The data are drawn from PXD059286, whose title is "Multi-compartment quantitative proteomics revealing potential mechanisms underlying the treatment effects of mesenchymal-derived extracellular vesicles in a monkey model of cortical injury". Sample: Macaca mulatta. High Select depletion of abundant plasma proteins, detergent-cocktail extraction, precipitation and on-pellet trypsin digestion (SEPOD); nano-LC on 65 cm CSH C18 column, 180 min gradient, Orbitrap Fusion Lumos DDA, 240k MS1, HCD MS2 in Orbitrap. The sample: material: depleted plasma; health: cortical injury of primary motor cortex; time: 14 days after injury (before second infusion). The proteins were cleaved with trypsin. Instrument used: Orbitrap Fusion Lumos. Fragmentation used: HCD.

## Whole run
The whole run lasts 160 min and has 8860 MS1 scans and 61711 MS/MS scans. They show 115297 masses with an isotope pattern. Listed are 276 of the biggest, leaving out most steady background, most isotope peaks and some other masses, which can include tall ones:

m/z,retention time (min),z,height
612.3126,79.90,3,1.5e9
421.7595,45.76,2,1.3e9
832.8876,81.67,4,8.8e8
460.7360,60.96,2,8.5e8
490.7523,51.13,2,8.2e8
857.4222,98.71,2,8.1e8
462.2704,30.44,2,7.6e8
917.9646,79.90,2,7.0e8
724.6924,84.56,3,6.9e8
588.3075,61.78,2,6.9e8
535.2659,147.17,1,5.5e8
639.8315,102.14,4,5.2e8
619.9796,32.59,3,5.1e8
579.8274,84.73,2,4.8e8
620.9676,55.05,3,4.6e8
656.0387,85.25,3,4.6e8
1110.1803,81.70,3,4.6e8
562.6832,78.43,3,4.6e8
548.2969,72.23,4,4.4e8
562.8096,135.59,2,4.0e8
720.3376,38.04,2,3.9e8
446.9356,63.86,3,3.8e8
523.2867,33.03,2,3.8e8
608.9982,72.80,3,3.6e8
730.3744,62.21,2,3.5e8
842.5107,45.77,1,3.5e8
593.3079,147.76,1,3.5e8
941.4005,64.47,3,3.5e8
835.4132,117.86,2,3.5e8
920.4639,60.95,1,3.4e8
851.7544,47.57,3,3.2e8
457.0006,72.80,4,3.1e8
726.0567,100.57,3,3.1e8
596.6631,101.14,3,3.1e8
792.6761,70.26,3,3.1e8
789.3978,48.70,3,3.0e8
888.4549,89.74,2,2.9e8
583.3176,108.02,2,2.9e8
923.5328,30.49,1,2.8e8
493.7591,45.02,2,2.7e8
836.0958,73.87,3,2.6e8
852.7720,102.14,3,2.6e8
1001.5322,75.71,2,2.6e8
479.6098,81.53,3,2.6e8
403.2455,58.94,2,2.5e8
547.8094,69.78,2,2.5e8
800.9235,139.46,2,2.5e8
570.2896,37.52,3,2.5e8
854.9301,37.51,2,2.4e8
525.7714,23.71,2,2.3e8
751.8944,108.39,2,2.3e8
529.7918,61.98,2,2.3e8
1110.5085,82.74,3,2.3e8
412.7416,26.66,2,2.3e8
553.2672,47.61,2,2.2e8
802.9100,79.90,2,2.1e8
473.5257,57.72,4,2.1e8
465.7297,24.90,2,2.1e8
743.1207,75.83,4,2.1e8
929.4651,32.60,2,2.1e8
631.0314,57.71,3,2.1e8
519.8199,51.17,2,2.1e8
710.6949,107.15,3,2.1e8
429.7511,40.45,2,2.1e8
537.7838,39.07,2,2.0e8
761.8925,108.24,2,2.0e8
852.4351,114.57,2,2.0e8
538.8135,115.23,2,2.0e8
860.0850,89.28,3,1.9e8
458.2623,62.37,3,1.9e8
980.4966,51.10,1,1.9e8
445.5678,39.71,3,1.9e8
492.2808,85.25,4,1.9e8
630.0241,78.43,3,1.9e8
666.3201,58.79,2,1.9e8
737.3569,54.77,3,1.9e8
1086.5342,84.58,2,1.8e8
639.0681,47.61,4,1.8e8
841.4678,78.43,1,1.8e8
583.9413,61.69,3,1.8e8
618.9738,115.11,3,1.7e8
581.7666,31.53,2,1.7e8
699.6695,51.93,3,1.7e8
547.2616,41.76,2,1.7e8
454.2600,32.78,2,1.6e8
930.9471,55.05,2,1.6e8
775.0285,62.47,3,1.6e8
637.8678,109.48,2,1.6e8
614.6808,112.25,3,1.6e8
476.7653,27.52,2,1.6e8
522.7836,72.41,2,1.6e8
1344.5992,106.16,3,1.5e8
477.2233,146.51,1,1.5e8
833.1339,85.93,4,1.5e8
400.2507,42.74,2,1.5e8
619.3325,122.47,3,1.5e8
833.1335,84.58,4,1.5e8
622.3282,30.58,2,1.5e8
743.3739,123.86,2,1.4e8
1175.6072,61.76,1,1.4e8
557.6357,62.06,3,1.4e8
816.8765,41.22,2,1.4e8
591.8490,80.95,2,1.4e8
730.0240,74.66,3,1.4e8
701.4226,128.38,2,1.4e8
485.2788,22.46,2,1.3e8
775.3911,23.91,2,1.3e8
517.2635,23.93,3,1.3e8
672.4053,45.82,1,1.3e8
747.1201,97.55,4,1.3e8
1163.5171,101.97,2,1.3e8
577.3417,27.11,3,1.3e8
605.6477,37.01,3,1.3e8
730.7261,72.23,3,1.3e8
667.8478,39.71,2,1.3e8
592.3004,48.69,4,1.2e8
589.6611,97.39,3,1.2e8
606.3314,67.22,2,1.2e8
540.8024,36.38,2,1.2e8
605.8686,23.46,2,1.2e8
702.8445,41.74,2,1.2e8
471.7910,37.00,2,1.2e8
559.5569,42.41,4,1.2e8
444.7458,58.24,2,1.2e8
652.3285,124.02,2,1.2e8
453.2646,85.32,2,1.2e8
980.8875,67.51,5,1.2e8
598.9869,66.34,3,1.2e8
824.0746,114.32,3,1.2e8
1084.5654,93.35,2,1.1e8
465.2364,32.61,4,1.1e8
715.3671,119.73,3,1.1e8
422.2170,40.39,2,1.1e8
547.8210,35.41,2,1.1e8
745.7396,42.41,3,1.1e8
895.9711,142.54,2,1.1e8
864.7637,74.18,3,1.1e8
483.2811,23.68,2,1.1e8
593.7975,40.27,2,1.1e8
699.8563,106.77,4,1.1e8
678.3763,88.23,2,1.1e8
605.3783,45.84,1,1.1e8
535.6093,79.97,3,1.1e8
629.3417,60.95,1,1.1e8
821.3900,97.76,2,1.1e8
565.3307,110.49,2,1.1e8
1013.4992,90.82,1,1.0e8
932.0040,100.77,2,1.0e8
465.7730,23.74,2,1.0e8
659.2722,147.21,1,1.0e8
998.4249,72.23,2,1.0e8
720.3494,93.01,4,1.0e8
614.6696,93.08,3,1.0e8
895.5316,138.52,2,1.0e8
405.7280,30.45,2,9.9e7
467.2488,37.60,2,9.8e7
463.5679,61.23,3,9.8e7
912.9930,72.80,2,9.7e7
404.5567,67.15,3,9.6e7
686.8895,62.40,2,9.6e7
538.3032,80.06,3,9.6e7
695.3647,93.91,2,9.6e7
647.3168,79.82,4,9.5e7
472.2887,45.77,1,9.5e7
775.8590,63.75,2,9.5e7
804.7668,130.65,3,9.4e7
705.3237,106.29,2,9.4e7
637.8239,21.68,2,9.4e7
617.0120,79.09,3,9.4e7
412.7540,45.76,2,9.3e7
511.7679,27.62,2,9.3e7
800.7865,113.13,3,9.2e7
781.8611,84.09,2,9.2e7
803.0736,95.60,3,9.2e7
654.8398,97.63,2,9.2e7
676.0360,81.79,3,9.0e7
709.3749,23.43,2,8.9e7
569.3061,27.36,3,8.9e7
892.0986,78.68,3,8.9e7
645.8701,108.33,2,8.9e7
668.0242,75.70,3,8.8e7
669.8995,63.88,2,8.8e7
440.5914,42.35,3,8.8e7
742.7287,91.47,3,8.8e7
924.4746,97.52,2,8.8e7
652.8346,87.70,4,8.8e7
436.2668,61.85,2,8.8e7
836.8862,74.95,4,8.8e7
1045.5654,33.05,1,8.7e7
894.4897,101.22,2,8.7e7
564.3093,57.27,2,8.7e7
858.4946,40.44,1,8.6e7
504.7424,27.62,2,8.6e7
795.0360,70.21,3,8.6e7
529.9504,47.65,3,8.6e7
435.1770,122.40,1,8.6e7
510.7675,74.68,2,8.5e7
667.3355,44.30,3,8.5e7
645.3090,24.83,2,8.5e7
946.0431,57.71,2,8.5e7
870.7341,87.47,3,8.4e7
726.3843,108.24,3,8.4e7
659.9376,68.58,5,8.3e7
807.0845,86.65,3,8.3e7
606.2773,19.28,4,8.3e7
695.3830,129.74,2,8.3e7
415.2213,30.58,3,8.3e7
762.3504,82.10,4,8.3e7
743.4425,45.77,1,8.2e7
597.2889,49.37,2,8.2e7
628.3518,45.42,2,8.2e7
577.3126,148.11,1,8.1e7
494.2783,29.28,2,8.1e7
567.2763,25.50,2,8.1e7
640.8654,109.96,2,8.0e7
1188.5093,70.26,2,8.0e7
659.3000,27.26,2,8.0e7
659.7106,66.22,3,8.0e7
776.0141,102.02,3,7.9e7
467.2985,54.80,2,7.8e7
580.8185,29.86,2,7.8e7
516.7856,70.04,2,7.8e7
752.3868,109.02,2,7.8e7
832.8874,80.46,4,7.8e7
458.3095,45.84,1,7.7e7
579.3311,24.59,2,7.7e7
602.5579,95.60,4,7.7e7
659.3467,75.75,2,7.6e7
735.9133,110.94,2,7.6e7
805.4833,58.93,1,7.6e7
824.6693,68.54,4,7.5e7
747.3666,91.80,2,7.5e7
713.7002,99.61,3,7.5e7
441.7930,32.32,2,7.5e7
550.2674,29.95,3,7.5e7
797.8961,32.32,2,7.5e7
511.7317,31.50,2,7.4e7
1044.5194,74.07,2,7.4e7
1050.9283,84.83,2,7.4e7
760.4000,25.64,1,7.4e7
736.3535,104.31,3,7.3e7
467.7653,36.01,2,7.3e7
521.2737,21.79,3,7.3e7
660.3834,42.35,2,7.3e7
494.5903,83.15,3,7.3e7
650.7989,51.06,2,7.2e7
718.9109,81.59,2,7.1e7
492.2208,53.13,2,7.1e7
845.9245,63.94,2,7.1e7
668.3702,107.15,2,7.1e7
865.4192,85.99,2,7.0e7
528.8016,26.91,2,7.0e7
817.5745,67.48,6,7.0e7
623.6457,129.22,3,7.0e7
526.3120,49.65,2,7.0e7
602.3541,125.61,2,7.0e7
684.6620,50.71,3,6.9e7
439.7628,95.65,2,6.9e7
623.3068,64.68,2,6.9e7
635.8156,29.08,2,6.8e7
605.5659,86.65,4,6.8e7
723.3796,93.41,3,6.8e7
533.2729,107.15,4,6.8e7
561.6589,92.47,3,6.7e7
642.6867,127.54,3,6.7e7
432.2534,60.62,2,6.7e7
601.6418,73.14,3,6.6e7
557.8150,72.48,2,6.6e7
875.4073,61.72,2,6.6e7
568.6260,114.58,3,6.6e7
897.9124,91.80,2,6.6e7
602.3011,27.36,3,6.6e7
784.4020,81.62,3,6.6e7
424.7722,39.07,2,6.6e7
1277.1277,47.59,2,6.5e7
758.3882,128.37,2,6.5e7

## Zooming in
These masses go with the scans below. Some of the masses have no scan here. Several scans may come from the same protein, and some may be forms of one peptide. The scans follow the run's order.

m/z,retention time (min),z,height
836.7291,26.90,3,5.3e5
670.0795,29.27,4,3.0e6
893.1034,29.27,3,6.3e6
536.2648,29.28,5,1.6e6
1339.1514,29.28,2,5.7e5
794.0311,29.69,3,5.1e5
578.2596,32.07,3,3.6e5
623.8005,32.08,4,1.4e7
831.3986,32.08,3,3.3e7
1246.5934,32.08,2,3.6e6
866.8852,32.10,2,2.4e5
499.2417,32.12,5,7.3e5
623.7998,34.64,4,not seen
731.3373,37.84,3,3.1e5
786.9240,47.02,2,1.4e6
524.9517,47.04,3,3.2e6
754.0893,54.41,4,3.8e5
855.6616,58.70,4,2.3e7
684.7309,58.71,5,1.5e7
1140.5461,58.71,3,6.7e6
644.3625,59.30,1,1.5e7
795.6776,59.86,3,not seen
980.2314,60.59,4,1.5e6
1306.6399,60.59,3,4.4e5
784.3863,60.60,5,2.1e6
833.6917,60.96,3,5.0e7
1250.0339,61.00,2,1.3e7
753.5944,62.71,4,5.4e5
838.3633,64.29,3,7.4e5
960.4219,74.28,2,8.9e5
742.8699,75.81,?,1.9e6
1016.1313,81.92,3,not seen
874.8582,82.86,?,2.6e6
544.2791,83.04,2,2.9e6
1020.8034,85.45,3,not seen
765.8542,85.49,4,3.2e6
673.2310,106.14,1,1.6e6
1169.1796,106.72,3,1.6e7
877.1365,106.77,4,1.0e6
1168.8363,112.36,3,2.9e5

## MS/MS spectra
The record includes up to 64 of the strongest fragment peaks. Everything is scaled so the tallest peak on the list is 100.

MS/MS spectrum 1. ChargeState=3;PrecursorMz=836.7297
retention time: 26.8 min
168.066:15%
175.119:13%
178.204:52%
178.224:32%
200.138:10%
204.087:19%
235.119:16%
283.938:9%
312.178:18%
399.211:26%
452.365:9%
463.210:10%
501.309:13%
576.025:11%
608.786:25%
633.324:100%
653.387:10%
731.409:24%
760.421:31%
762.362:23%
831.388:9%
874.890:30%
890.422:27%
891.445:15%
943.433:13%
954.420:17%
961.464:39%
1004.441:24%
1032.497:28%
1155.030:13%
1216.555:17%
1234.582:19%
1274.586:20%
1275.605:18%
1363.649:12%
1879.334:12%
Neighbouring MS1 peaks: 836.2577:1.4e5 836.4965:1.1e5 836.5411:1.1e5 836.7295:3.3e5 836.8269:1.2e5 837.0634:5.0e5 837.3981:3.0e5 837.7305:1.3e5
Proposed peptide: KATTVTGTPC(cam)QEW(ox)AAQEPHSHR
Estimated confidence: probable, 90%
Also possible: none found
From: Plasminogen (PLG, P12545)
Annotation:
633.324 y5
961.464 y8
760.421 b8
874.890 y14^2
1032.497 y9
890.422 y7
399.211 y3
608.786 y10-H2O^2
1004.441 y17^2
762.362 y6
1274.586 b12
1234.582 y10
312.178 y2
1216.555 y10-H2O
235.119 internal PH
175.119 y1
943.433 y8-H2O
1155.030 y20^2
501.309 b5
200.138 b2

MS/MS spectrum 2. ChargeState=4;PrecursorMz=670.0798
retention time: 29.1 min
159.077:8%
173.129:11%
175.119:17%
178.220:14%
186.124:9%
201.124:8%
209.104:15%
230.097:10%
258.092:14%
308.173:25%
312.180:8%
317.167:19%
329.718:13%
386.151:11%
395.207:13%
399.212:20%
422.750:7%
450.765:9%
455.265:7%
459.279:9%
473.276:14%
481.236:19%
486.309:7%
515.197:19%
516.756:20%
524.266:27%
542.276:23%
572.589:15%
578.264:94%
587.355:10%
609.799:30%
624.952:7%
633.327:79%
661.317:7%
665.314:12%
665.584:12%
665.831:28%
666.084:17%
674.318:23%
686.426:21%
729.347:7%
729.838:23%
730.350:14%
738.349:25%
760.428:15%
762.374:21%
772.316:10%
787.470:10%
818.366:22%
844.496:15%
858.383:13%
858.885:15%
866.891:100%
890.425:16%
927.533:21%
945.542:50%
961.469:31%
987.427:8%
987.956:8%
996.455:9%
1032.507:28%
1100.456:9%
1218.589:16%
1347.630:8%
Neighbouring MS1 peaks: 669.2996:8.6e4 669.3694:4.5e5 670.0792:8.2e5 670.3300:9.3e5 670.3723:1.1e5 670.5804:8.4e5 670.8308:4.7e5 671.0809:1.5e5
Compared with scan 1, the neutral mass is about 169.12 Da heavier. Shared peaks include scan 1's y1, y2, y3, y5, y6, y7, y8 and y9.
Proposed peptide: GKKATTVTGTPC(cam)QEWAAQEPHSHR
Estimated confidence: secure, 99%
Also possible: none found
From: Plasminogen (PLG, P12545)
Annotation:
866.891 y14^2
578.264 y14^3
633.327 y5
945.542 b10
961.469 y8
609.799 y10^2
1032.507 y9
665.831 p-NH3^4
738.349 y12^2
729.838 y12-NH3^2
674.318 y11^2
818.366 y13^2
927.533 b10-H2O
762.374 y6
686.426 b7
399.212 y3
516.756 y9^2
317.167 y5^2
515.197 internal PC(cam)QE
481.236 y8^2
175.119 y1
666.084 p-NH3^4+i
1218.589 y10
890.425 y7
858.885 y14-NH3^2+i
844.496 b9
473.276 b10^2
258.092 internal PC(cam)
858.383 y14-NH3^2
665.584 p-H2O^4
665.314 y11-H2O^2
386.151 internal PC(cam)Q
173.129 internal TV-CO
587.355 b6
230.097 internal PC(cam)-CO
772.316 internal PC(cam)QEWA
787.470 b8
186.124 b2
996.455 y17^2
312.180 y2
1347.630 y11
159.077 internal TG
201.124 internal TV
486.309 b5
422.750 b9^2
729.347 y12-H2O^2

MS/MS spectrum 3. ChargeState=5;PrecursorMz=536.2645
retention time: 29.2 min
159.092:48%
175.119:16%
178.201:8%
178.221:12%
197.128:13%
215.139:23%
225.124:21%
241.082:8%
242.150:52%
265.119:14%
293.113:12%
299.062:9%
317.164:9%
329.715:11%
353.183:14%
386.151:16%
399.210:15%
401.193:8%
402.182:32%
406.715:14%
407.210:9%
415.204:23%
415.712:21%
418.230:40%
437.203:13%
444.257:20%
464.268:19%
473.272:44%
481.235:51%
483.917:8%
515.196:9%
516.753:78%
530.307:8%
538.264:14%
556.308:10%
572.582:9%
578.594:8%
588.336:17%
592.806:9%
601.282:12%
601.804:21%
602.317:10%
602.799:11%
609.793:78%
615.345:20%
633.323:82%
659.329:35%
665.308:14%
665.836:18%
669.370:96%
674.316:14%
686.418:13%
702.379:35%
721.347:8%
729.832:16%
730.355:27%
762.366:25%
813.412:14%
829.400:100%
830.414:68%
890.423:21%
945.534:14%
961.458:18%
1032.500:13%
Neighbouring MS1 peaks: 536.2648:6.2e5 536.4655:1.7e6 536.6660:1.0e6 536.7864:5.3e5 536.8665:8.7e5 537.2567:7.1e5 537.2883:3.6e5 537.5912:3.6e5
The same neutral mass as scan 2, in a different charge state and at about the same time. Shared peaks include that scan's y6, y7, y8, y8^2, y9, y9^2, y10^2 and y11^2.
Proposed peptide: GKKATTVTGTPC(cam)QEWAAQEPHSHR
Estimated confidence: secure, 99%
Also possible: none found
From: Plasminogen (PLG, P12545)
Annotation:
633.323 y5
609.793 y10^2
516.753 y9^2
481.235 y8^2
159.092 Imm-W
473.272 b10^2
730.355 b14^2
762.366 y6
601.804 b12^2
890.423 y7
464.268 b10-H2O^2
665.836 b13^2
961.458 y8
175.119 y1
386.151 internal PC(cam)Q
729.832 y12-NH3^2
399.210 y3
674.316 y11^2
945.534 b10
665.308 y11-H2O^2
686.418 b7
437.203 y7-NH3^2
1032.500 y9
601.282 y10-NH3^2
592.806 b12-H2O^2
317.164 y5^2
721.347 b14-H2O^2

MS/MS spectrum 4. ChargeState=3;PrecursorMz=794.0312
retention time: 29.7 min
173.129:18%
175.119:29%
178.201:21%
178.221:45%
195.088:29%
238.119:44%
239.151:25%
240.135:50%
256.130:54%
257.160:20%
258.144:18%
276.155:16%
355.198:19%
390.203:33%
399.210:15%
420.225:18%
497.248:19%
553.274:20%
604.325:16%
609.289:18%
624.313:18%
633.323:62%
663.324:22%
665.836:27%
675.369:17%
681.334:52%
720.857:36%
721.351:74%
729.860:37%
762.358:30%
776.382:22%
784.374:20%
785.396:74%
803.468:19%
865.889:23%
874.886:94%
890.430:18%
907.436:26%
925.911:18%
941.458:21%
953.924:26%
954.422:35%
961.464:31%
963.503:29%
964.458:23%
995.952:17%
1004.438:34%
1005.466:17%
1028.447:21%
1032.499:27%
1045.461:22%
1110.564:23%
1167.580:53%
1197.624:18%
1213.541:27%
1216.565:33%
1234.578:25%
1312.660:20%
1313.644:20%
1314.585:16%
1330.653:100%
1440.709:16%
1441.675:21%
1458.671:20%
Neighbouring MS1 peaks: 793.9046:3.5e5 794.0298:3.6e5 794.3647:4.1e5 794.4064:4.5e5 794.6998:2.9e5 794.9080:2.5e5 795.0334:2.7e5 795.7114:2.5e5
Relative to scan 1, the neutral mass is about 128.10 Da lighter. The peaks in common include that scan's y5, y6, y7, y8, y9, y10, y14^2 and y17^2.
Proposed peptide: ATTVTGTPC(cam)QEW(ox)AAQEPHSHR
Estimated confidence: probable, 90%
Also possible: none found
From: Plasminogen (PLG, P12545)
Annotation:
874.886 y14^2
633.323 y5
256.130 b3-H2O
240.135 internal VTG-H2O
954.422 y16^2+i
1004.438 y17^2
1216.565 y10-H2O
961.464 y8
762.358 y6
175.119 y1
1032.499 y9
953.924 y16^2
1234.578 y10
865.889 y14-H2O^2
1045.461 y18-NH3^2
355.198 b4-H2O
890.430 y7
258.144 internal VTG
399.210 y3

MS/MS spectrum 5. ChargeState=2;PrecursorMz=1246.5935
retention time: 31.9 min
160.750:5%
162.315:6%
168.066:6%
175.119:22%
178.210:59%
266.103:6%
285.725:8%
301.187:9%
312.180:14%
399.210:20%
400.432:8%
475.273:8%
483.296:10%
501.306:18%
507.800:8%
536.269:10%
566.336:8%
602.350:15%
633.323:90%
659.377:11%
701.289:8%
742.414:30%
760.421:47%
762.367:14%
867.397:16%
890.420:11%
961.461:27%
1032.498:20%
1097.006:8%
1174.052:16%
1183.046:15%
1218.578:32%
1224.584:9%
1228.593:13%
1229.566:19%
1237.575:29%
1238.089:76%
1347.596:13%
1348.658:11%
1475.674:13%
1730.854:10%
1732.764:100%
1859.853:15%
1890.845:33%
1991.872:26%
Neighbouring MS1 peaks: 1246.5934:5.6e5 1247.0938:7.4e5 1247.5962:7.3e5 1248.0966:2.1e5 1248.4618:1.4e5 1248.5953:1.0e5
Relative to scan 1, this peptide measures about 15.99 Da lighter. The peaks in common include that scan's y1, y2, y3, y5, y6, y7, y8 and y9. Moved by the same mass: scan 1's y10 to 1218.578.
Proposed peptide: KATTVTGTPC(cam)QEWAAQEPHSHR
Estimated confidence: secure, 99%
Also possible: none found
From: Plasminogen (PLG, P12545)
Annotation:
1732.764 y14
633.323 y5
1238.089 p-NH3^2
760.421 b8
1890.845 y16
1218.578 y10
742.414 b8-H2O
1237.575 p-H2O^2
961.461 y8
1991.872 y17
175.119 y1
399.210 y3
1032.498 y9
501.306 b5
1174.052 y21-NH3^2
602.350 b6
1859.853 b17
762.367 y6
312.180 y2
1347.596 y11
1475.674 y12
659.377 b7
890.420 y7
483.296 b5-H2O
536.269 y4
301.187 b3

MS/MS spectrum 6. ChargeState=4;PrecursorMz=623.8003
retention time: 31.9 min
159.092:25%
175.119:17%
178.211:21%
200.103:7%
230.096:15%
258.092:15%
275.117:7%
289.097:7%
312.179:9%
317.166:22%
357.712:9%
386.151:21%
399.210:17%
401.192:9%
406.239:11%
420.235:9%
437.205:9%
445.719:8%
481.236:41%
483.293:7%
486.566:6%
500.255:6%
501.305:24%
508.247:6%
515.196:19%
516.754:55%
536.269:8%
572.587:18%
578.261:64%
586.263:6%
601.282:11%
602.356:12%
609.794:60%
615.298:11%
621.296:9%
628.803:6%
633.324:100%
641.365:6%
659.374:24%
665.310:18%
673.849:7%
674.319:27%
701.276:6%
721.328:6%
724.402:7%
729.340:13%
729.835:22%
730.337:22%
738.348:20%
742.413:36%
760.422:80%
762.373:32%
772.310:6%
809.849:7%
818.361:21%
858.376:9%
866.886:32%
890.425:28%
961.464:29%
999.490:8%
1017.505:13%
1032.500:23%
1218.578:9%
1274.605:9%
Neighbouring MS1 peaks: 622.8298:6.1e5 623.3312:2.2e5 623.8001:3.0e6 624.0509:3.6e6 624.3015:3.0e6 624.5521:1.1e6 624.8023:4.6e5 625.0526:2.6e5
The same neutral mass as scan 5, at another charge and at about the same time. Shared peaks include that scan's y3, y4, y5, y6, y7, y8, y9 and y10.
Proposed peptide: KATTVTGTPC(cam)QEWAAQEPHSHR
Estimated confidence: secure, 99%
Also possible: none found
From: Plasminogen (PLG, P12545)
Annotation:
633.324 y5
760.422 b8
578.261 y14^3
609.794 y10^2
516.754 y9^2
481.236 y8^2
742.413 b8-H2O
762.373 y6
866.886 y14^2
961.464 y8
890.425 y7
674.319 y11^2
159.092 Imm-W
659.374 b7
501.305 b5
1032.500 y9
729.835 y12-NH3^2
730.337 y12-NH3^2+i
317.166 y5^2
818.361 y13^2
386.151 internal PC(cam)Q
738.348 y12^2
515.196 internal PC(cam)QE
665.310 y11-H2O^2
399.210 y3
175.119 y1
230.096 internal PC(cam)-CO
258.092 internal PC(cam)
729.340 y12-H2O^2
1017.505 b10
602.356 b6
601.282 y10-NH3^2
1274.605 b12
1218.578 y10
858.376 y14-NH3^2
437.205 y7-NH3^2
312.179 y2
420.235 b9-H2O^2
999.490 b10-H2O
536.269 y4
445.719 y7^2
809.849 y13-NH3^2
483.293 b5-H2O
200.103 internal AQ
289.097 internal C(cam)Q
628.803 b12-H2O^2
641.365 b7-H2O
772.310 internal PC(cam)QEWA
500.255 b10-H2O^2
701.276 internal PC(cam)QEW

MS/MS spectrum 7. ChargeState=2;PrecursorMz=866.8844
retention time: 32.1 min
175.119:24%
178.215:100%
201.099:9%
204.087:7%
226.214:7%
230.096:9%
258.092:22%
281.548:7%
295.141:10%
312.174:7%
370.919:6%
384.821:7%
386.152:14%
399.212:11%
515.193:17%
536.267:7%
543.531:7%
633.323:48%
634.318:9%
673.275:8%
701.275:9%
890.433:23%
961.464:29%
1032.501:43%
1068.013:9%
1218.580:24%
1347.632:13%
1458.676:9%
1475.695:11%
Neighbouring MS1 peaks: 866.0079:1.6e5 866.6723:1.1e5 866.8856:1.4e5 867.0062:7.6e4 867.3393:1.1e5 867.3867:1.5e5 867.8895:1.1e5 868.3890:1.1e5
Against scan 6, this peptide measures about 759.42 Da lighter. The two peak together, so the shorter may have broken off the longer in the ion source. Shared peaks include scan 6's y1, y3, y4, y5, y7, y8, y9 and y10. Shifted by that mass: that scan's b10 to 258.092 (b2 here), b12 to 515.193 (b4 here).
Proposed peptide: PC(cam)QEWAAQEPHSHR
Estimated confidence: secure, 99%
Also possible: none found
From: Plasminogen (PLG, P12545)
Annotation:
633.323 y5
1032.501 y9
961.464 y8
1218.580 y10
175.119 y1
890.433 y7
258.092 b2
515.193 b4
386.152 b3
1347.632 y11
399.212 y3
1475.695 y12
701.275 b5
230.096 a2
673.275 a5
536.267 y4

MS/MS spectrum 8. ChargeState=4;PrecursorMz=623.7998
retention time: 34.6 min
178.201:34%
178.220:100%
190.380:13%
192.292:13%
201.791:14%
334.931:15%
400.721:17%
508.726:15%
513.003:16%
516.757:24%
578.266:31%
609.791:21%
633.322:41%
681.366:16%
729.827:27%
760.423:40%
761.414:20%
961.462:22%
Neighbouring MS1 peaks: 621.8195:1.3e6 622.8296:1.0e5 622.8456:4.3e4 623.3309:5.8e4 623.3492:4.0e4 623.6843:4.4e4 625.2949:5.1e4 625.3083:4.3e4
The same precursor as scan 6, but 3 min later. The peaks in common include that scan's b8, y5, y8, y9^2, y10^2 and y14^3.
Proposed peptide: KATTVTGTPC(cam)QEWAAQEPHSHR
Estimated confidence: uncertain, 60%
Also possible: other, uncertain, 40%
From: Plasminogen (PLG, P12545), if the peptide is right
Annotation:
633.322 y5
760.423 b8
578.266 y14^3
729.827 y12-NH3^2
516.757 y9^2
961.462 y8
609.791 y10^2

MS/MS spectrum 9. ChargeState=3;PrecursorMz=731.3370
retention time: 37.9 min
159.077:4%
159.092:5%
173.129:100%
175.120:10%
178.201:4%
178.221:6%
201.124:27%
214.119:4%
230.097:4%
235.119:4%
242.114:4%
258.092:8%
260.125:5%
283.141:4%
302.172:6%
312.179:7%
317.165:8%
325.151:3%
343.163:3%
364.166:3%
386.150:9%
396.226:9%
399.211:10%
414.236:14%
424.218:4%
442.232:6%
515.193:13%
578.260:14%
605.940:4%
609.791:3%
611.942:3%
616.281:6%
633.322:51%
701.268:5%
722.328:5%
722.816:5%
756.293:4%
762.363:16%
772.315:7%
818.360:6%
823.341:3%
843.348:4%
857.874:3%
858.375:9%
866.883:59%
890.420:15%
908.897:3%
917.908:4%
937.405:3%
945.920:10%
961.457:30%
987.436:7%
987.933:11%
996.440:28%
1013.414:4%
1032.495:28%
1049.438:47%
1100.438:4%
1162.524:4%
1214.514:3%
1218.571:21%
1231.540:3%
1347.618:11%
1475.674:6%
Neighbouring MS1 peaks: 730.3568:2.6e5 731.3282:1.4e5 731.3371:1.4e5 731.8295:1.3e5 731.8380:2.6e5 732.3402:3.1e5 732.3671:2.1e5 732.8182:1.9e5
Against scan 6, this peptide measures about 300.18 Da lighter. Shared peaks include scan 6's y6, y7, y8, y9, y10, y10^2, y13^2 and y14^2. Moved by the same mass: that scan's b5 to 201.124 (b2 here), b6 to 302.172 (b3 here).
Proposed peptide: TVTGTPC(cam)QEWAAQEPHSHR
Estimated confidence: secure, 99%
Also possible: none found
From: Plasminogen (PLG, P12545)
Annotation:
173.129 a2
866.883 y14^2
633.322 y5
961.457 y8
996.440 y17^2
1032.495 y9
201.124 b2
1218.571 y10
762.363 y6
890.420 y7
515.193 internal PC(cam)QE
1347.618 y11
987.933 y17-NH3^2
175.120 y1
945.920 y16^2
399.211 y3
858.375 y14-NH3^2
386.150 internal PC(cam)Q
317.165 y5^2
258.092 internal PC(cam)
987.436 y17-H2O^2
312.179 y2
1475.674 y12
442.232 b5-H2O
302.172 b3
818.360 y13^2
159.092 Imm-W
260.125 y4-NH3^2
701.268 internal PC(cam)QEW
159.077 internal TG
230.097 internal PC(cam)-CO
235.119 internal PH
937.405 y16-NH3^2
1214.514 b11-NH3
1231.540 b11
908.897 y15-NH3^2
857.874 y14-H2O^2
609.791 y10^2

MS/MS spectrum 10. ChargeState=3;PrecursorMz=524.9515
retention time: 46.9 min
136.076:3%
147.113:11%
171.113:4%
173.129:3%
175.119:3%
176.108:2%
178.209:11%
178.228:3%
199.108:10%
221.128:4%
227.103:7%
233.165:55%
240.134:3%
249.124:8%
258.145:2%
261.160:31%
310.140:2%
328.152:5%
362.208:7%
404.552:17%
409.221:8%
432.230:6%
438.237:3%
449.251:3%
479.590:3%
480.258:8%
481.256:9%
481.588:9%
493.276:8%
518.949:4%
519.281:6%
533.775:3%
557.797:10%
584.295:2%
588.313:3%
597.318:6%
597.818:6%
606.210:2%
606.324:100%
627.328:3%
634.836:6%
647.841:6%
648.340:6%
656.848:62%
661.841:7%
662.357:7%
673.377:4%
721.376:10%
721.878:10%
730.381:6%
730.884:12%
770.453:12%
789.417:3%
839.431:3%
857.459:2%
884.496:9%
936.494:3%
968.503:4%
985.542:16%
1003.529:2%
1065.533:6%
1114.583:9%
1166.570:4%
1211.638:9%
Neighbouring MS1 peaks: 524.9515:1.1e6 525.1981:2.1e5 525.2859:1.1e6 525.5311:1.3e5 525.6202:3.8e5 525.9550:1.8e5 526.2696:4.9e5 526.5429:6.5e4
Proposed peptide: IFTPETNPRAGLEK
Estimated confidence: secure, 99%
Also possible: none found
From: Plasminogen (PLG, P12545)
Annotation:
606.324 y11^2
656.848 y12^2
233.165 a2
261.160 b2
404.552 y11^3
985.542 y9
770.453 y7
147.113 y1
721.878 y13-H2O^2+i
557.797 y10^2
199.108 internal TP
721.376 y13-H2O^2
1114.583 y10
1211.638 y11
884.496 y8
249.124 internal FT
493.276 y9^2
227.103 internal PE
362.208 b3
648.340 y12-NH3^2
519.281 p-NH3^3
647.841 y12-H2O^2
597.818 y11-H2O^2+i
597.318 y11-H2O^2
730.381 y13^2
328.152 internal TPE
221.128 internal FT-CO
171.113 internal GL
518.949 p-H2O^3
438.237 y12^3
584.295 b11-NH3^2
258.145 y2-H2O
310.140 internal TPE-H2O

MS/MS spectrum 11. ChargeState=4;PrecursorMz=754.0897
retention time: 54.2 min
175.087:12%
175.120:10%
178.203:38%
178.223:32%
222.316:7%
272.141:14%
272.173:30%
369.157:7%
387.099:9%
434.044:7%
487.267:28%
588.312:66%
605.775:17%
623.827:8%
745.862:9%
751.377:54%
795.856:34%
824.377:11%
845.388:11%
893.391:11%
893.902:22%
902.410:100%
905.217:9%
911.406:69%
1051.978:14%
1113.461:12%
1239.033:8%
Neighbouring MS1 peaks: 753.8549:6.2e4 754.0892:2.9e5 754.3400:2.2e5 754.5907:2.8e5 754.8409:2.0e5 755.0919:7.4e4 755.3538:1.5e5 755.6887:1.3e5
Proposed peptide: AGLEKNYC(cam)RNPDGDVGGPW(ox)C(cam)YTTNPR
Estimated confidence: outside chance, 35%
Also possible: AGLEKNYC(cam)RNPDGDVGGP(ox)WC(cam)YTTNPR, outside chance, 5%; other, uncertain, 60%
From: Plasminogen (PLG, P12545), if the peptide is right
Annotation (top candidate):
902.410 b17^2
911.406 y7
588.312 y5
751.377 y6
795.856 b14^2
272.173 y2
487.267 y4
893.902 b17-NH3^2
605.775 y9^2
1051.978 b19^2
845.388 b15^2
893.391 y7-H2O
175.120 y1

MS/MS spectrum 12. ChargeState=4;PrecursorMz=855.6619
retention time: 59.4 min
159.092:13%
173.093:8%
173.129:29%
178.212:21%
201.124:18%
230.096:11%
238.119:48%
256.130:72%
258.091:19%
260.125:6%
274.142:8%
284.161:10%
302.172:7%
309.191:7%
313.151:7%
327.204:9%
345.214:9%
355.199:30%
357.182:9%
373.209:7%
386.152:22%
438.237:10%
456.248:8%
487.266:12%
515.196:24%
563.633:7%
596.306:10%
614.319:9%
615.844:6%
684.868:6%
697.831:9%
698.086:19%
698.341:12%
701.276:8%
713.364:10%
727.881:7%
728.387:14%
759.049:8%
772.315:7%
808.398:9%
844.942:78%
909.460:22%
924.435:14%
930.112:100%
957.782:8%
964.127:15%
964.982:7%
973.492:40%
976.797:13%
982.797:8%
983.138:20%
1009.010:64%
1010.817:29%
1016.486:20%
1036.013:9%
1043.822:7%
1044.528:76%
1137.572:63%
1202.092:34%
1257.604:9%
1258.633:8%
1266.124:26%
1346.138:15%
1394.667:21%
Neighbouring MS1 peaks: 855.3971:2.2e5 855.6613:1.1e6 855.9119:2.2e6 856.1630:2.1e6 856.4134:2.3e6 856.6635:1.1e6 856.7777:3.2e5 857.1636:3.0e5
Proposed peptide: ATTVTGTPC(cam)QEWAAQEPHSHRIFTPETNPR
Estimated confidence: secure, 99%
Also possible: none found
From: Plasminogen (PLG, P12545)
Annotation:
930.112 y23^3
844.942 y14^2
1044.528 y18^2
256.130 b3-H2O
1009.010 y17^2
1137.572 y19^2
973.492 y16^2
1202.092 y20^2
355.199 b4-H2O
173.129 internal TV-CO
1266.124 y21^2
515.196 internal PC(cam)QE
386.152 internal PC(cam)Q
909.460 y15^2
1394.667 y23^2
983.138 y25^3+i
1016.486 y26^3
258.091 internal PC(cam)
201.124 internal TV
1346.138 y22^2
159.092 Imm-W
487.266 y4
230.096 internal PC(cam)-CO
713.364 y6
284.161 internal TTV-H2O
1257.604 y21-NH3^2
345.214 a4
614.319 b7-H2O
357.182 y6^2
1036.013 y18-NH3^2
982.797 y25^3
701.276 internal PC(cam)QEW
456.248 b5-H2O
274.142 b3
173.093 b2
563.633 y14^3
302.172 internal TTV
727.881 y12^2
313.151 internal TNP
772.315 internal PC(cam)QEWA
373.209 b4
964.982 y16-NH3^2
260.125 internal TGT
615.844 y10^2

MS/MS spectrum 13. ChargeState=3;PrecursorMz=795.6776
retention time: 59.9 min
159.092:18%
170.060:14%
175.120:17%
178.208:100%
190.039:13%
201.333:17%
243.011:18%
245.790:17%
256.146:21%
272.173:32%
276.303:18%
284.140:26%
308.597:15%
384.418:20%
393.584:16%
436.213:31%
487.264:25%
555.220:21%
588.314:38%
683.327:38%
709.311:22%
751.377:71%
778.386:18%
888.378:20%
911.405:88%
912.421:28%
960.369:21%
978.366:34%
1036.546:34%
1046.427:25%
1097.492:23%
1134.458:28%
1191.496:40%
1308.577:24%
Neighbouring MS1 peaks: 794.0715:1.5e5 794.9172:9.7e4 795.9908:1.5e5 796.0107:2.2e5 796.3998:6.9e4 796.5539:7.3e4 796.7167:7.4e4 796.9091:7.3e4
Proposed peptide: YC(cam)RNPDGDVGGPWC(cam)YTTNPR
Estimated confidence: secure, 99%
Also possible: none found
From: Plasminogen (PLG, P12545)
Annotation:
911.405 y7
751.377 y6
1191.496 b11
588.314 y5
978.366 b8
272.173 y2
1134.458 b10
284.140 internal PW
487.264 y4
1308.577 y11
1097.492 y8
256.146 internal PW-CO
960.369 b8-H2O
159.092 Imm-W
175.120 y1

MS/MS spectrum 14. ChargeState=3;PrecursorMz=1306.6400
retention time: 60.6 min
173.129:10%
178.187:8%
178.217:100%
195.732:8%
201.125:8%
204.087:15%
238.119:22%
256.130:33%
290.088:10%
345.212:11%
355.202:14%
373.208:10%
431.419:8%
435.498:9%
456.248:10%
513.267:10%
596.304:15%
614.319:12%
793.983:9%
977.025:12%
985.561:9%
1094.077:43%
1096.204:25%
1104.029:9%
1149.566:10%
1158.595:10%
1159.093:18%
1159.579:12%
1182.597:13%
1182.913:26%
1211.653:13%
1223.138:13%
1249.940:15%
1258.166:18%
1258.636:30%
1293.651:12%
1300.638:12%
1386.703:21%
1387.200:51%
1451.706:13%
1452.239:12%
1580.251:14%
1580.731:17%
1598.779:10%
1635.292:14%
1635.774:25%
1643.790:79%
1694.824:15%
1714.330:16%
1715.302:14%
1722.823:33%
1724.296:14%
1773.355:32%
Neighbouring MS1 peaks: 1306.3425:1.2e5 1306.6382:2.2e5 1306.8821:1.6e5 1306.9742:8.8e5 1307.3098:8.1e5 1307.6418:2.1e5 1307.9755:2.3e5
Compared with scan 12, the neutral mass is about 498.28 Da heavier. The peaks in common include scan 12's b4. Moved by the same mass, divided by the ion's charge: that scan's y4 to 985.561 (y9 here), y6 to 1211.653 (y11 here), y12^2 to 977.025 (y17^2 here), y14^2 to 1094.077 (y19^2 here), y15^2 to 1158.595 (y20^2 here).
Proposed peptide: ATTVTGTPC(cam)QEWAAQEPHSHRIFTPETNPRAGLEK
Estimated confidence: probable, 90%
Also possible: none found
From: Plasminogen (PLG, P12545)
Annotation:
1643.790 y28^2
1387.200 y24^2+i
1094.077 y19^2
256.130 b3-H2O
1722.823 y30^2
1773.355 y31^2
1386.703 y24^2
1159.093 y20^2+i
1258.166 y22^2
1714.330 y30-NH3^2
1635.292 y28-NH3^2
355.202 b4-H2O
1211.653 y11
1300.638 p-H2O^3
1293.651 y23^2
614.319 b7-H2O
977.025 y17^2
345.212 a4
456.248 b5-H2O
1158.595 y20^2
373.208 b4
513.267 b6-H2O
173.129 internal TV-CO
985.561 y9
201.125 internal TV

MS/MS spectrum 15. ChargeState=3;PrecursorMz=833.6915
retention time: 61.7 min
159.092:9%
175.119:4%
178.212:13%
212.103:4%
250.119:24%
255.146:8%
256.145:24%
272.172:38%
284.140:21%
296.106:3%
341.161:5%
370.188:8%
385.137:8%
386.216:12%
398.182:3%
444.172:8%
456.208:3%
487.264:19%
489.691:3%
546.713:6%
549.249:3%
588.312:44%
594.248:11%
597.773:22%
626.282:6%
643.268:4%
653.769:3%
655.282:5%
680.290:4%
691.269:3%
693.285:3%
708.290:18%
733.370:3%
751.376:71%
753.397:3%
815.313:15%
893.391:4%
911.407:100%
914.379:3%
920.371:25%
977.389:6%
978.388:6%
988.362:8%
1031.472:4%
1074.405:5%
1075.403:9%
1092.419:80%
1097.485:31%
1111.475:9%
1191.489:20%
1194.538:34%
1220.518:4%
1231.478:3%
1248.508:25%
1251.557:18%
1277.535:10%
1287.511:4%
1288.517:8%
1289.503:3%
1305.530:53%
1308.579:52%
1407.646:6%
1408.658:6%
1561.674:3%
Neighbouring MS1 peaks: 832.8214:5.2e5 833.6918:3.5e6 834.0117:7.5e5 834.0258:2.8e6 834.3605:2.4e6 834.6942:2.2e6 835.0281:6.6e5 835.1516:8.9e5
Relative to scan 13, this peptide measures about 114.04 Da heavier. Recurring here: that scan's y1, y2, y4, y5, y6, y7, y8 and y11. Moved by the same mass: scan 13's b8 to 1092.419 (b9 here), b10 to 1248.508 (b11 here), b11 to 1305.530 (b12 here).
Proposed peptide: NYC(cam)RNPDGDVGGPWC(cam)YTTNPR
Estimated confidence: secure, 99%
Also possible: none found
From: Plasminogen (PLG, P12545)
Annotation:
911.407 y7
1092.419 b9
751.376 y6
1305.530 b12
1308.579 y11
588.312 y5
272.172 y2
1194.538 y9
1097.485 y8
1248.508 b11
920.371 b7
250.119 a2
256.145 internal PW-CO
597.773 y9^2
284.140 internal PW
1191.489 b10
487.264 y4
708.290 b5
1251.557 y10
386.216 y3
594.248 b4
1277.535 a12
1111.475 y19^2
159.092 Imm-W
444.172 internal PWC(cam)
385.137 internal PDGD
255.146 y2-NH3
546.713 b9^2
978.388 b8+i
977.389 b8
1408.658 y12+i
1407.646 y12
626.282 y10^2
341.161 internal GPW
1074.405 b9-H2O
175.119 y1
1031.472 y18^2
893.391 y7-H2O
1287.511 b12-H2O
1220.518 a11
212.103 internal NP
1231.478 b11-NH3
693.285 b13-NH3^2
691.269 b5-NH3
549.249 y8^2
456.208 y7^2
398.182 internal GGPW
733.370 y6-H2O

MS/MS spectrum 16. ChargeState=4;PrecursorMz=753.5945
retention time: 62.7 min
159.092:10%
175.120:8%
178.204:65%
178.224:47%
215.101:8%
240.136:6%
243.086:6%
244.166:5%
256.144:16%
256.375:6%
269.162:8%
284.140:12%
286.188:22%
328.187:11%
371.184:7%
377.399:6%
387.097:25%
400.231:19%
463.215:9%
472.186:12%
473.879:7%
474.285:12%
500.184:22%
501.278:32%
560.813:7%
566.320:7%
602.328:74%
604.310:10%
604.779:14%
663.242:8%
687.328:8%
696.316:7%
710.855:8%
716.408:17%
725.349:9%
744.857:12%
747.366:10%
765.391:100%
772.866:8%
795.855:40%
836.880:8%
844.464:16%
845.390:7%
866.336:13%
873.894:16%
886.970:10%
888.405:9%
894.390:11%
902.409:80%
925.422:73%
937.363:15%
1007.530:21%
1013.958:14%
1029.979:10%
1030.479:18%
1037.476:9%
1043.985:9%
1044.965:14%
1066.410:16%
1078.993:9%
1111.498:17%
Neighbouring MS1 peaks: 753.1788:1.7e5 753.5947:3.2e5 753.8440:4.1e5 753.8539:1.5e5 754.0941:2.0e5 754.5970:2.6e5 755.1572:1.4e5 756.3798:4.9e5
Proposed peptide: AGLEKNYC(cam)RNPDGDVGGPWC(cam)YTTNPR(me)
Estimated confidence: outside chance, 35%
Also possible: other, favoured, 65%
From: Plasminogen (PLG, P12545), if the peptide is right
Annotation:
765.391 y6
902.409 b17^2
602.328 y5
925.422 y7
795.855 b14^2
501.278 y4
286.188 y2
400.231 y3
1111.498 y8
873.894 b16^2
256.144 internal PW-CO
604.779 y9^2
284.140 internal PW
894.390 y16-H2O^2
159.092 Imm-W
1043.985 b19^2
463.215 y7^2
836.880 b15-NH3^2
269.162 y2-NH3
215.101 internal DV
696.316 b19^3
845.390 b15^2

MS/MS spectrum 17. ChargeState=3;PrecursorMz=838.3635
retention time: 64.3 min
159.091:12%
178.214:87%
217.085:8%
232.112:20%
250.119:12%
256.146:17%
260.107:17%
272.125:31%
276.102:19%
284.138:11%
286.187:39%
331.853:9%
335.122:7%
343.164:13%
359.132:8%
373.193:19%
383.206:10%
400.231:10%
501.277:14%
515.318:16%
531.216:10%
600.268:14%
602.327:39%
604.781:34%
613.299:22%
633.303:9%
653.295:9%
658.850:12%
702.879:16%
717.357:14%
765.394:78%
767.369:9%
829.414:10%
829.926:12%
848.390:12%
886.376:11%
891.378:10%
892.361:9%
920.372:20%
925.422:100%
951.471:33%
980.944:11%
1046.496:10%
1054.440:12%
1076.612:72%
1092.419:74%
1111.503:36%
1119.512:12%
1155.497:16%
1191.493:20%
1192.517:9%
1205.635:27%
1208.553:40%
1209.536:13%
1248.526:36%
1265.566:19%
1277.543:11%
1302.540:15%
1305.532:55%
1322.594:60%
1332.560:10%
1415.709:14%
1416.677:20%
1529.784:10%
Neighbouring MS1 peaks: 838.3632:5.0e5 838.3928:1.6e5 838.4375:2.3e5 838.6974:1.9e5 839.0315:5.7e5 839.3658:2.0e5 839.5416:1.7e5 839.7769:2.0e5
Compared with scan 15, this peptide measures about 14.02 Da heavier. The peaks in common include that scan's b7, b9, b10 and b12. Shifted by that mass: scan 15's y2 to 286.187, y3 to 400.231, y4 to 501.277, y5 to 602.327, y6 to 765.394.
Proposed peptide: NYC(cam)RNPDGDVGGPWC(cam)YTTNPR(me)
Estimated confidence: probable, 90%
Also possible: none found
From: Plasminogen (PLG, P12545)
Annotation:
925.422 y7
765.394 y6
1092.419 b9
1322.594 y11
1305.532 b12
1208.553 y9
602.327 y5
286.187 y2
1111.503 y8
604.781 y9^2
272.125 internal GDV
1191.493 b10
920.372 b7
1265.566 y10
260.107 b2-H2O
256.146 internal PW-CO
501.277 y4
159.091 Imm-W
250.119 a2
1277.543 a12
284.138 internal PW
400.231 y3
383.206 y3-NH3
653.295 y11-NH3^2

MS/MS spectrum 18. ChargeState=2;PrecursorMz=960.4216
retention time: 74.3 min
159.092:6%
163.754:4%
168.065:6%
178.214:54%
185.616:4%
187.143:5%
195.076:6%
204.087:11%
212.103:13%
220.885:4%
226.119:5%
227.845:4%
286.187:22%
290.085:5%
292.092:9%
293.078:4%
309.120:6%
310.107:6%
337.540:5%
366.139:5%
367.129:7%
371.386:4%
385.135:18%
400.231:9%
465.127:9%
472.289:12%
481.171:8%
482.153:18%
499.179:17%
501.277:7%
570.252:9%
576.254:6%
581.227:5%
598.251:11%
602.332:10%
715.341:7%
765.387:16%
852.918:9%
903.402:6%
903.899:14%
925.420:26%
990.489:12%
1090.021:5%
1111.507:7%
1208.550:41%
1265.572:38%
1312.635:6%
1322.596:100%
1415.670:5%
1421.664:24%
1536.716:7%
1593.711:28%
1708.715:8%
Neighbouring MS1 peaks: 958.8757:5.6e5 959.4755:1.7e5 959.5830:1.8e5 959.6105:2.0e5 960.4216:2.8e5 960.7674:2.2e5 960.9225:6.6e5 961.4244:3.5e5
Relative to scan 17, this peptide measures about 593.24 Da lighter. The peaks in common include that scan's y4, y5, y6, y7, y8, y9, y10 and y11. Moved by the same mass: that scan's b9 to 499.179 (b5 here), b10 to 598.251 (b6 here).
Proposed peptide: NPDGDVGGPWC(cam)YTTNPR(me)
Estimated confidence: probable, 90%
Also possible: none found
From: Plasminogen (PLG, P12545)
Annotation:
1322.596 y11
1208.550 y9
1265.572 y10
1593.711 y14
925.420 y7
1421.664 y12
286.187 y2
385.135 internal PDGD
482.153 b5-NH3
499.179 b5
765.387 y6
212.103 b2
598.251 b6
602.332 y5
400.231 y3
570.252 a6
481.171 b5-H2O
367.129 b4-NH3
1111.507 y8
501.277 y4
309.120 b3-H2O
310.107 b3-NH3
903.402 y16^2
159.092 Imm-W
195.076 b2-NH3
366.139 b4-H2O

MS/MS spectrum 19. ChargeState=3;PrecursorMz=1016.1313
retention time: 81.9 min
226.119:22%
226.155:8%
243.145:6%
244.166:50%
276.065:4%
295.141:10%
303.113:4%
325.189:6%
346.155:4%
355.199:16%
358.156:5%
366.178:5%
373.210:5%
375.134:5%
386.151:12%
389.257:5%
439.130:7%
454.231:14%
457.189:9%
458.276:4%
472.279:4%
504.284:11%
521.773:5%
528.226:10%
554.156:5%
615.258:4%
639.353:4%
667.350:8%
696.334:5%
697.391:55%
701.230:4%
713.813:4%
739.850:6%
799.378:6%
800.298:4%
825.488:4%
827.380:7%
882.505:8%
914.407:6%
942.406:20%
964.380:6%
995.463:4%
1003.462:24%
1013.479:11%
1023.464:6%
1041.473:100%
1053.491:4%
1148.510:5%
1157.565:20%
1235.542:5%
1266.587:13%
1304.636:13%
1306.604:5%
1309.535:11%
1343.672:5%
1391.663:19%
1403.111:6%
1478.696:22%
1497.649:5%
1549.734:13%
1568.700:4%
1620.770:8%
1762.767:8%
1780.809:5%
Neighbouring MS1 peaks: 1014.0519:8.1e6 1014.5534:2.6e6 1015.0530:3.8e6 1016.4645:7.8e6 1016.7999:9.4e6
Proposed peptide: KLFDYC(cam)DVPQC(cam)AASSFDC(cam)GKPQVEPK
Estimated confidence: secure, 99%
Also possible: none found
From: Plasminogen (PLG, P12545)
Annotation:
1041.473 b8
697.391 y6
244.166 y2
1003.462 y18^2
1478.696 y13
226.119 internal PQ
942.406 b7
1157.565 y10
1391.663 y12
355.199 y3-H2O
454.231 internal PQVE
1549.734 y14
1304.636 y11
1266.587 b10
386.151 internal PQC(cam)
1013.479 a8
504.284 b4
528.226 internal PQC(cam)AA
457.189 internal PQC(cam)A
1620.770 y15
882.505 y8
667.350 b5
226.155 y2-H2O
439.130 internal DYC(cam)
827.380 b6
1023.464 b8-H2O
325.189 internal VPQ
1403.111 y24^2
739.850 y13^2
914.407 a7
389.257 b3
521.773 y9^2
554.156 internal DYC(cam)D
1780.809 y16
375.134 internal C(cam)DV
373.210 y3
696.334 y12^2
1497.649 b12
276.065 internal C(cam)D
615.258 internal PQC(cam)AAS
346.155 internal C(cam)GK
1568.700 b13
639.353 a5
472.279 y4
825.488 y7
713.813 b11^2
303.113 internal C(cam)AA

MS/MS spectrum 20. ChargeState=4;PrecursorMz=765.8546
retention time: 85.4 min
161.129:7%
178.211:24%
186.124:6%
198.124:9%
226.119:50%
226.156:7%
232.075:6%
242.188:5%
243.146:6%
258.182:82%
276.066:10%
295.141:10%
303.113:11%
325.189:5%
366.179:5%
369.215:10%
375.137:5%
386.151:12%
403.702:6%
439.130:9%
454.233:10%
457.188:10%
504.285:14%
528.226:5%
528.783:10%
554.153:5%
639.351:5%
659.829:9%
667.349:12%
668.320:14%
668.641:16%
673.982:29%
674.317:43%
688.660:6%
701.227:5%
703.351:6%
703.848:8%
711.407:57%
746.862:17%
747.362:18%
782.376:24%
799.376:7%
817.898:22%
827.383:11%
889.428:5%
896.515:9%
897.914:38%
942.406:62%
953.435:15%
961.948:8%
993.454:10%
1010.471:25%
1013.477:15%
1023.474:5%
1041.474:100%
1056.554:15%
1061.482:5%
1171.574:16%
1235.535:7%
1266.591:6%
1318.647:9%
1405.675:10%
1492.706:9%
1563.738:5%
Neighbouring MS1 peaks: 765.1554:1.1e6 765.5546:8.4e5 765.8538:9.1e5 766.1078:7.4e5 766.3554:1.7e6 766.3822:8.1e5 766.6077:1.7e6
Proposed peptide: none found

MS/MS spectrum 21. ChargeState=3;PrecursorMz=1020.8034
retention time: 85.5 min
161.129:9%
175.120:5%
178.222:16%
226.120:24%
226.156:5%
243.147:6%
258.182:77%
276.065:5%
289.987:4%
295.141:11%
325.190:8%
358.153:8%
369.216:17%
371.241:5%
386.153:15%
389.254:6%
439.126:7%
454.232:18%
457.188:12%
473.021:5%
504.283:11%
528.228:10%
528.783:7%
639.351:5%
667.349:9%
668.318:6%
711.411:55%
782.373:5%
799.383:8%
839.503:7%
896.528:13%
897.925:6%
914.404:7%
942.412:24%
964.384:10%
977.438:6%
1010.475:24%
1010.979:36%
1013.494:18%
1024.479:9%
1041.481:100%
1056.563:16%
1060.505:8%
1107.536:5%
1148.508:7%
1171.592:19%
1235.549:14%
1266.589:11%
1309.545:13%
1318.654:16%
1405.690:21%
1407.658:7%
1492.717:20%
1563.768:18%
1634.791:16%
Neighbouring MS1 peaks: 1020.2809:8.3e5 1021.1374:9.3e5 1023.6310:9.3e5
Proposed peptide: unknown

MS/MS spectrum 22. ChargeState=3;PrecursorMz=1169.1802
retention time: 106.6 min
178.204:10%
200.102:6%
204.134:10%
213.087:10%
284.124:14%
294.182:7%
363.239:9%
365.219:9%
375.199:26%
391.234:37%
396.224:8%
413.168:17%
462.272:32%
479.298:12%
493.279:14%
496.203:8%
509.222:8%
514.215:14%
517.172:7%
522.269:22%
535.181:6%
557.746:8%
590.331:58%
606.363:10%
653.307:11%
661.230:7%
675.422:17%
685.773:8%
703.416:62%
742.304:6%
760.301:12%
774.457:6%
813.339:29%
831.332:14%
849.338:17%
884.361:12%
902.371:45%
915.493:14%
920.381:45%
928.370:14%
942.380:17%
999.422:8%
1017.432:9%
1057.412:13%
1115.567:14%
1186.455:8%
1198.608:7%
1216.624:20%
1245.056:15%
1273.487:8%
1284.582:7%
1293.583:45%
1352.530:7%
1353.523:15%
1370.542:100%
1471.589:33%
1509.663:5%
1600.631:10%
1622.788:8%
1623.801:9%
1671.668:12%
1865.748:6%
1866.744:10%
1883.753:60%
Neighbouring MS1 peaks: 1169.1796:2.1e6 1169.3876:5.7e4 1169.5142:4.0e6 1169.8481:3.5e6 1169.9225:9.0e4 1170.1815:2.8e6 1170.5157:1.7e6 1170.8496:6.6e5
Proposed peptide: C(cam)SGTEGSVAAPPPVAQLPDAETPSEEDC(cam)MFGNGK
Estimated confidence: secure, 99%
Also possible: none found
From: Plasminogen (PLG, P12545)
Annotation:
1370.542 y12
1883.753 y17
590.331 internal PPPVAQ
920.381 b10
1293.583 y24^2
902.371 b10-H2O
391.234 internal PPPV
1471.589 y13
462.272 internal PPPVA
813.339 y7
375.199 y4
522.269 y5
413.168 internal PDAE
942.380 y17^2
849.338 b9
1245.056 y23^2
1353.523 y12-NH3
514.215 internal PDAET
831.332 b9-H2O
928.370 y8
284.124 internal PDA
493.279 internal PPVAQ
1057.412 y9
760.301 b8-H2O
1671.668 y15
653.307 y6
1866.744 y17-H2O+i
1600.631 y14
204.134 y2
213.087 internal PD
606.363 internal PPVAQL
1623.801 b17+i
365.219 internal PPVA
1017.432 b11
999.422 b11-H2O
1186.455 y10
685.773 y12^2
1273.487 y11
396.224 internal PVAQ
1622.788 b17
661.230 b7-H2O
1284.582 y24-H2O^2
517.172 b5-H2O
294.182 internal PPV
1352.530 y12-H2O
535.181 b5
200.102 internal AQ
1865.748 y17-H2O

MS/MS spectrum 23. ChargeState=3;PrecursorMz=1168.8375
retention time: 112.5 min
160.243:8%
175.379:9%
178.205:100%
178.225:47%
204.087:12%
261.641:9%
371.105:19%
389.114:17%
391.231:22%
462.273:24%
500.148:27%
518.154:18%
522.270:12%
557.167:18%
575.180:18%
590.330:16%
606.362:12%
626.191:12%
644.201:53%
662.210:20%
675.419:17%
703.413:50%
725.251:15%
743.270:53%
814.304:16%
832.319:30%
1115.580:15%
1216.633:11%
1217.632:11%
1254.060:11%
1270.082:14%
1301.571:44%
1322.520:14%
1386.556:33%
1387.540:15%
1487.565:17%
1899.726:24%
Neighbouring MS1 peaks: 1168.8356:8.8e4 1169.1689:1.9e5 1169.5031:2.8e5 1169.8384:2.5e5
Proposed peptide: C(pyrocam)SGTEGSVAAPPPVAQLPDAETPSEEDC(cam)M(ox)FGNGK
Estimated confidence: outside chance, 35%
Also possible: other, favoured, 65%
From: Plasminogen (PLG, P12545), if the peptide is right
Annotation:
644.201 b7-H2O
743.270 b8-H2O
1301.571 y24^2
1386.556 y12
832.319 b9
500.148 b5-H2O
1899.726 y17
462.273 internal PPPVA
662.210 b7
371.105 b4-H2O
518.154 b5
575.180 b6
557.167 b6-H2O
1487.565 y13
389.114 b4
590.330 internal PPPVAQ
814.304 b9-H2O
606.362 internal PPVAQL
522.270 y5
261.641 y5^2

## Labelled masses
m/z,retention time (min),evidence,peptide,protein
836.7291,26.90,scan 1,KATTVTGTPC(cam)QEW(ox)AAQEPHSHR,PLG
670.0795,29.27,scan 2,GKKATTVTGTPC(cam)QEWAAQEPHSHR,PLG
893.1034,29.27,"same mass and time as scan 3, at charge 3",GKKATTVTGTPC(cam)QEWAAQEPHSHR,PLG
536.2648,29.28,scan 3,GKKATTVTGTPC(cam)QEWAAQEPHSHR,PLG
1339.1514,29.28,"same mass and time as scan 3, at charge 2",GKKATTVTGTPC(cam)QEWAAQEPHSHR,PLG
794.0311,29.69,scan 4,ATTVTGTPC(cam)QEW(ox)AAQEPHSHR,PLG
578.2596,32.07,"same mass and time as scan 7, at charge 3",PC(cam)QEWAAQEPHSHR,PLG
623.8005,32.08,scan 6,KATTVTGTPC(cam)QEWAAQEPHSHR,PLG
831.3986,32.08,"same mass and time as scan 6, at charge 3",KATTVTGTPC(cam)QEWAAQEPHSHR,PLG
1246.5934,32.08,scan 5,KATTVTGTPC(cam)QEWAAQEPHSHR,PLG
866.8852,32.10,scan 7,PC(cam)QEWAAQEPHSHR,PLG
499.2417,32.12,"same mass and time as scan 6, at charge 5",KATTVTGTPC(cam)QEWAAQEPHSHR,PLG
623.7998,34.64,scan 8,KATTVTGTPC(cam)QEWAAQEPHSHR (uncertain),"PLG, if the peptide is right"
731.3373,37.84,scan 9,TVTGTPC(cam)QEWAAQEPHSHR,PLG
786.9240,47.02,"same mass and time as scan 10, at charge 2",IFTPETNPRAGLEK,PLG
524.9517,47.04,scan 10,IFTPETNPRAGLEK,PLG
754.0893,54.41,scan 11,AGLEKNYC(cam)RNPDGDVGGPW(ox)C(cam)YTTNPR (only a guess),"PLG, if the peptide is right"
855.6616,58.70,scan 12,ATTVTGTPC(cam)QEWAAQEPHSHRIFTPETNPR,PLG
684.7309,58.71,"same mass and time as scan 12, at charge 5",ATTVTGTPC(cam)QEWAAQEPHSHRIFTPETNPR,PLG
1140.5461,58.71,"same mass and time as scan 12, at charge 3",ATTVTGTPC(cam)QEWAAQEPHSHRIFTPETNPR,PLG
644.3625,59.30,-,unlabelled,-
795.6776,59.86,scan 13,YC(cam)RNPDGDVGGPWC(cam)YTTNPR,PLG
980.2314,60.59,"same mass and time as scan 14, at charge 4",ATTVTGTPC(cam)QEWAAQEPHSHRIFTPETNPRAGLEK,PLG
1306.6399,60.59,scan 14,ATTVTGTPC(cam)QEWAAQEPHSHRIFTPETNPRAGLEK,PLG
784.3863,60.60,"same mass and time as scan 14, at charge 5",ATTVTGTPC(cam)QEWAAQEPHSHRIFTPETNPRAGLEK,PLG
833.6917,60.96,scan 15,NYC(cam)RNPDGDVGGPWC(cam)YTTNPR,PLG
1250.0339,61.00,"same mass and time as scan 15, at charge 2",NYC(cam)RNPDGDVGGPWC(cam)YTTNPR,PLG
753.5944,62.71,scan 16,AGLEKNYC(cam)RNPDGDVGGPWC(cam)YTTNPR(me) (only a guess),"PLG, if the peptide is right"
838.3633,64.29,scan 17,NYC(cam)RNPDGDVGGPWC(cam)YTTNPR(me),PLG
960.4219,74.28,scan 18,NPDGDVGGPWC(cam)YTTNPR(me),PLG
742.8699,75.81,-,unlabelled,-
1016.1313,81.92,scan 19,KLFDYC(cam)DVPQC(cam)AASSFDC(cam)GKPQVEPK,PLG
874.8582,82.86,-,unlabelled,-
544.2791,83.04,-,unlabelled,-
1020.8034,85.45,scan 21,unlabelled,-
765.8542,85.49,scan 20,unlabelled,-
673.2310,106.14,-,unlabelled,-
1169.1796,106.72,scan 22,C(cam)SGTEGSVAAPPPVAQLPDAETPSEEDC(cam)MFGNGK,PLG
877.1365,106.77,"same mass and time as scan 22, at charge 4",C(cam)SGTEGSVAAPPPVAQLPDAETPSEEDC(cam)MFGNGK,PLG
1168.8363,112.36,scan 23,C(pyrocam)SGTEGSVAAPPPVAQLPDAETPSEEDC(cam)M(ox)FGNGK (only a guess),"PLG, if the peptide is right"

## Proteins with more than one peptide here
- Scans 1, 2, 3, 4, 5, 6, 7, 9, 10, 12, 13, 14, 15, 17, 18, 19 and 22: 13 peptides of Plasminogen (PLG, P12545). These scans cover residues 454-487 and 491-575 of its 810 residues. Scans 8, 11, 16 and 23 may belong here too.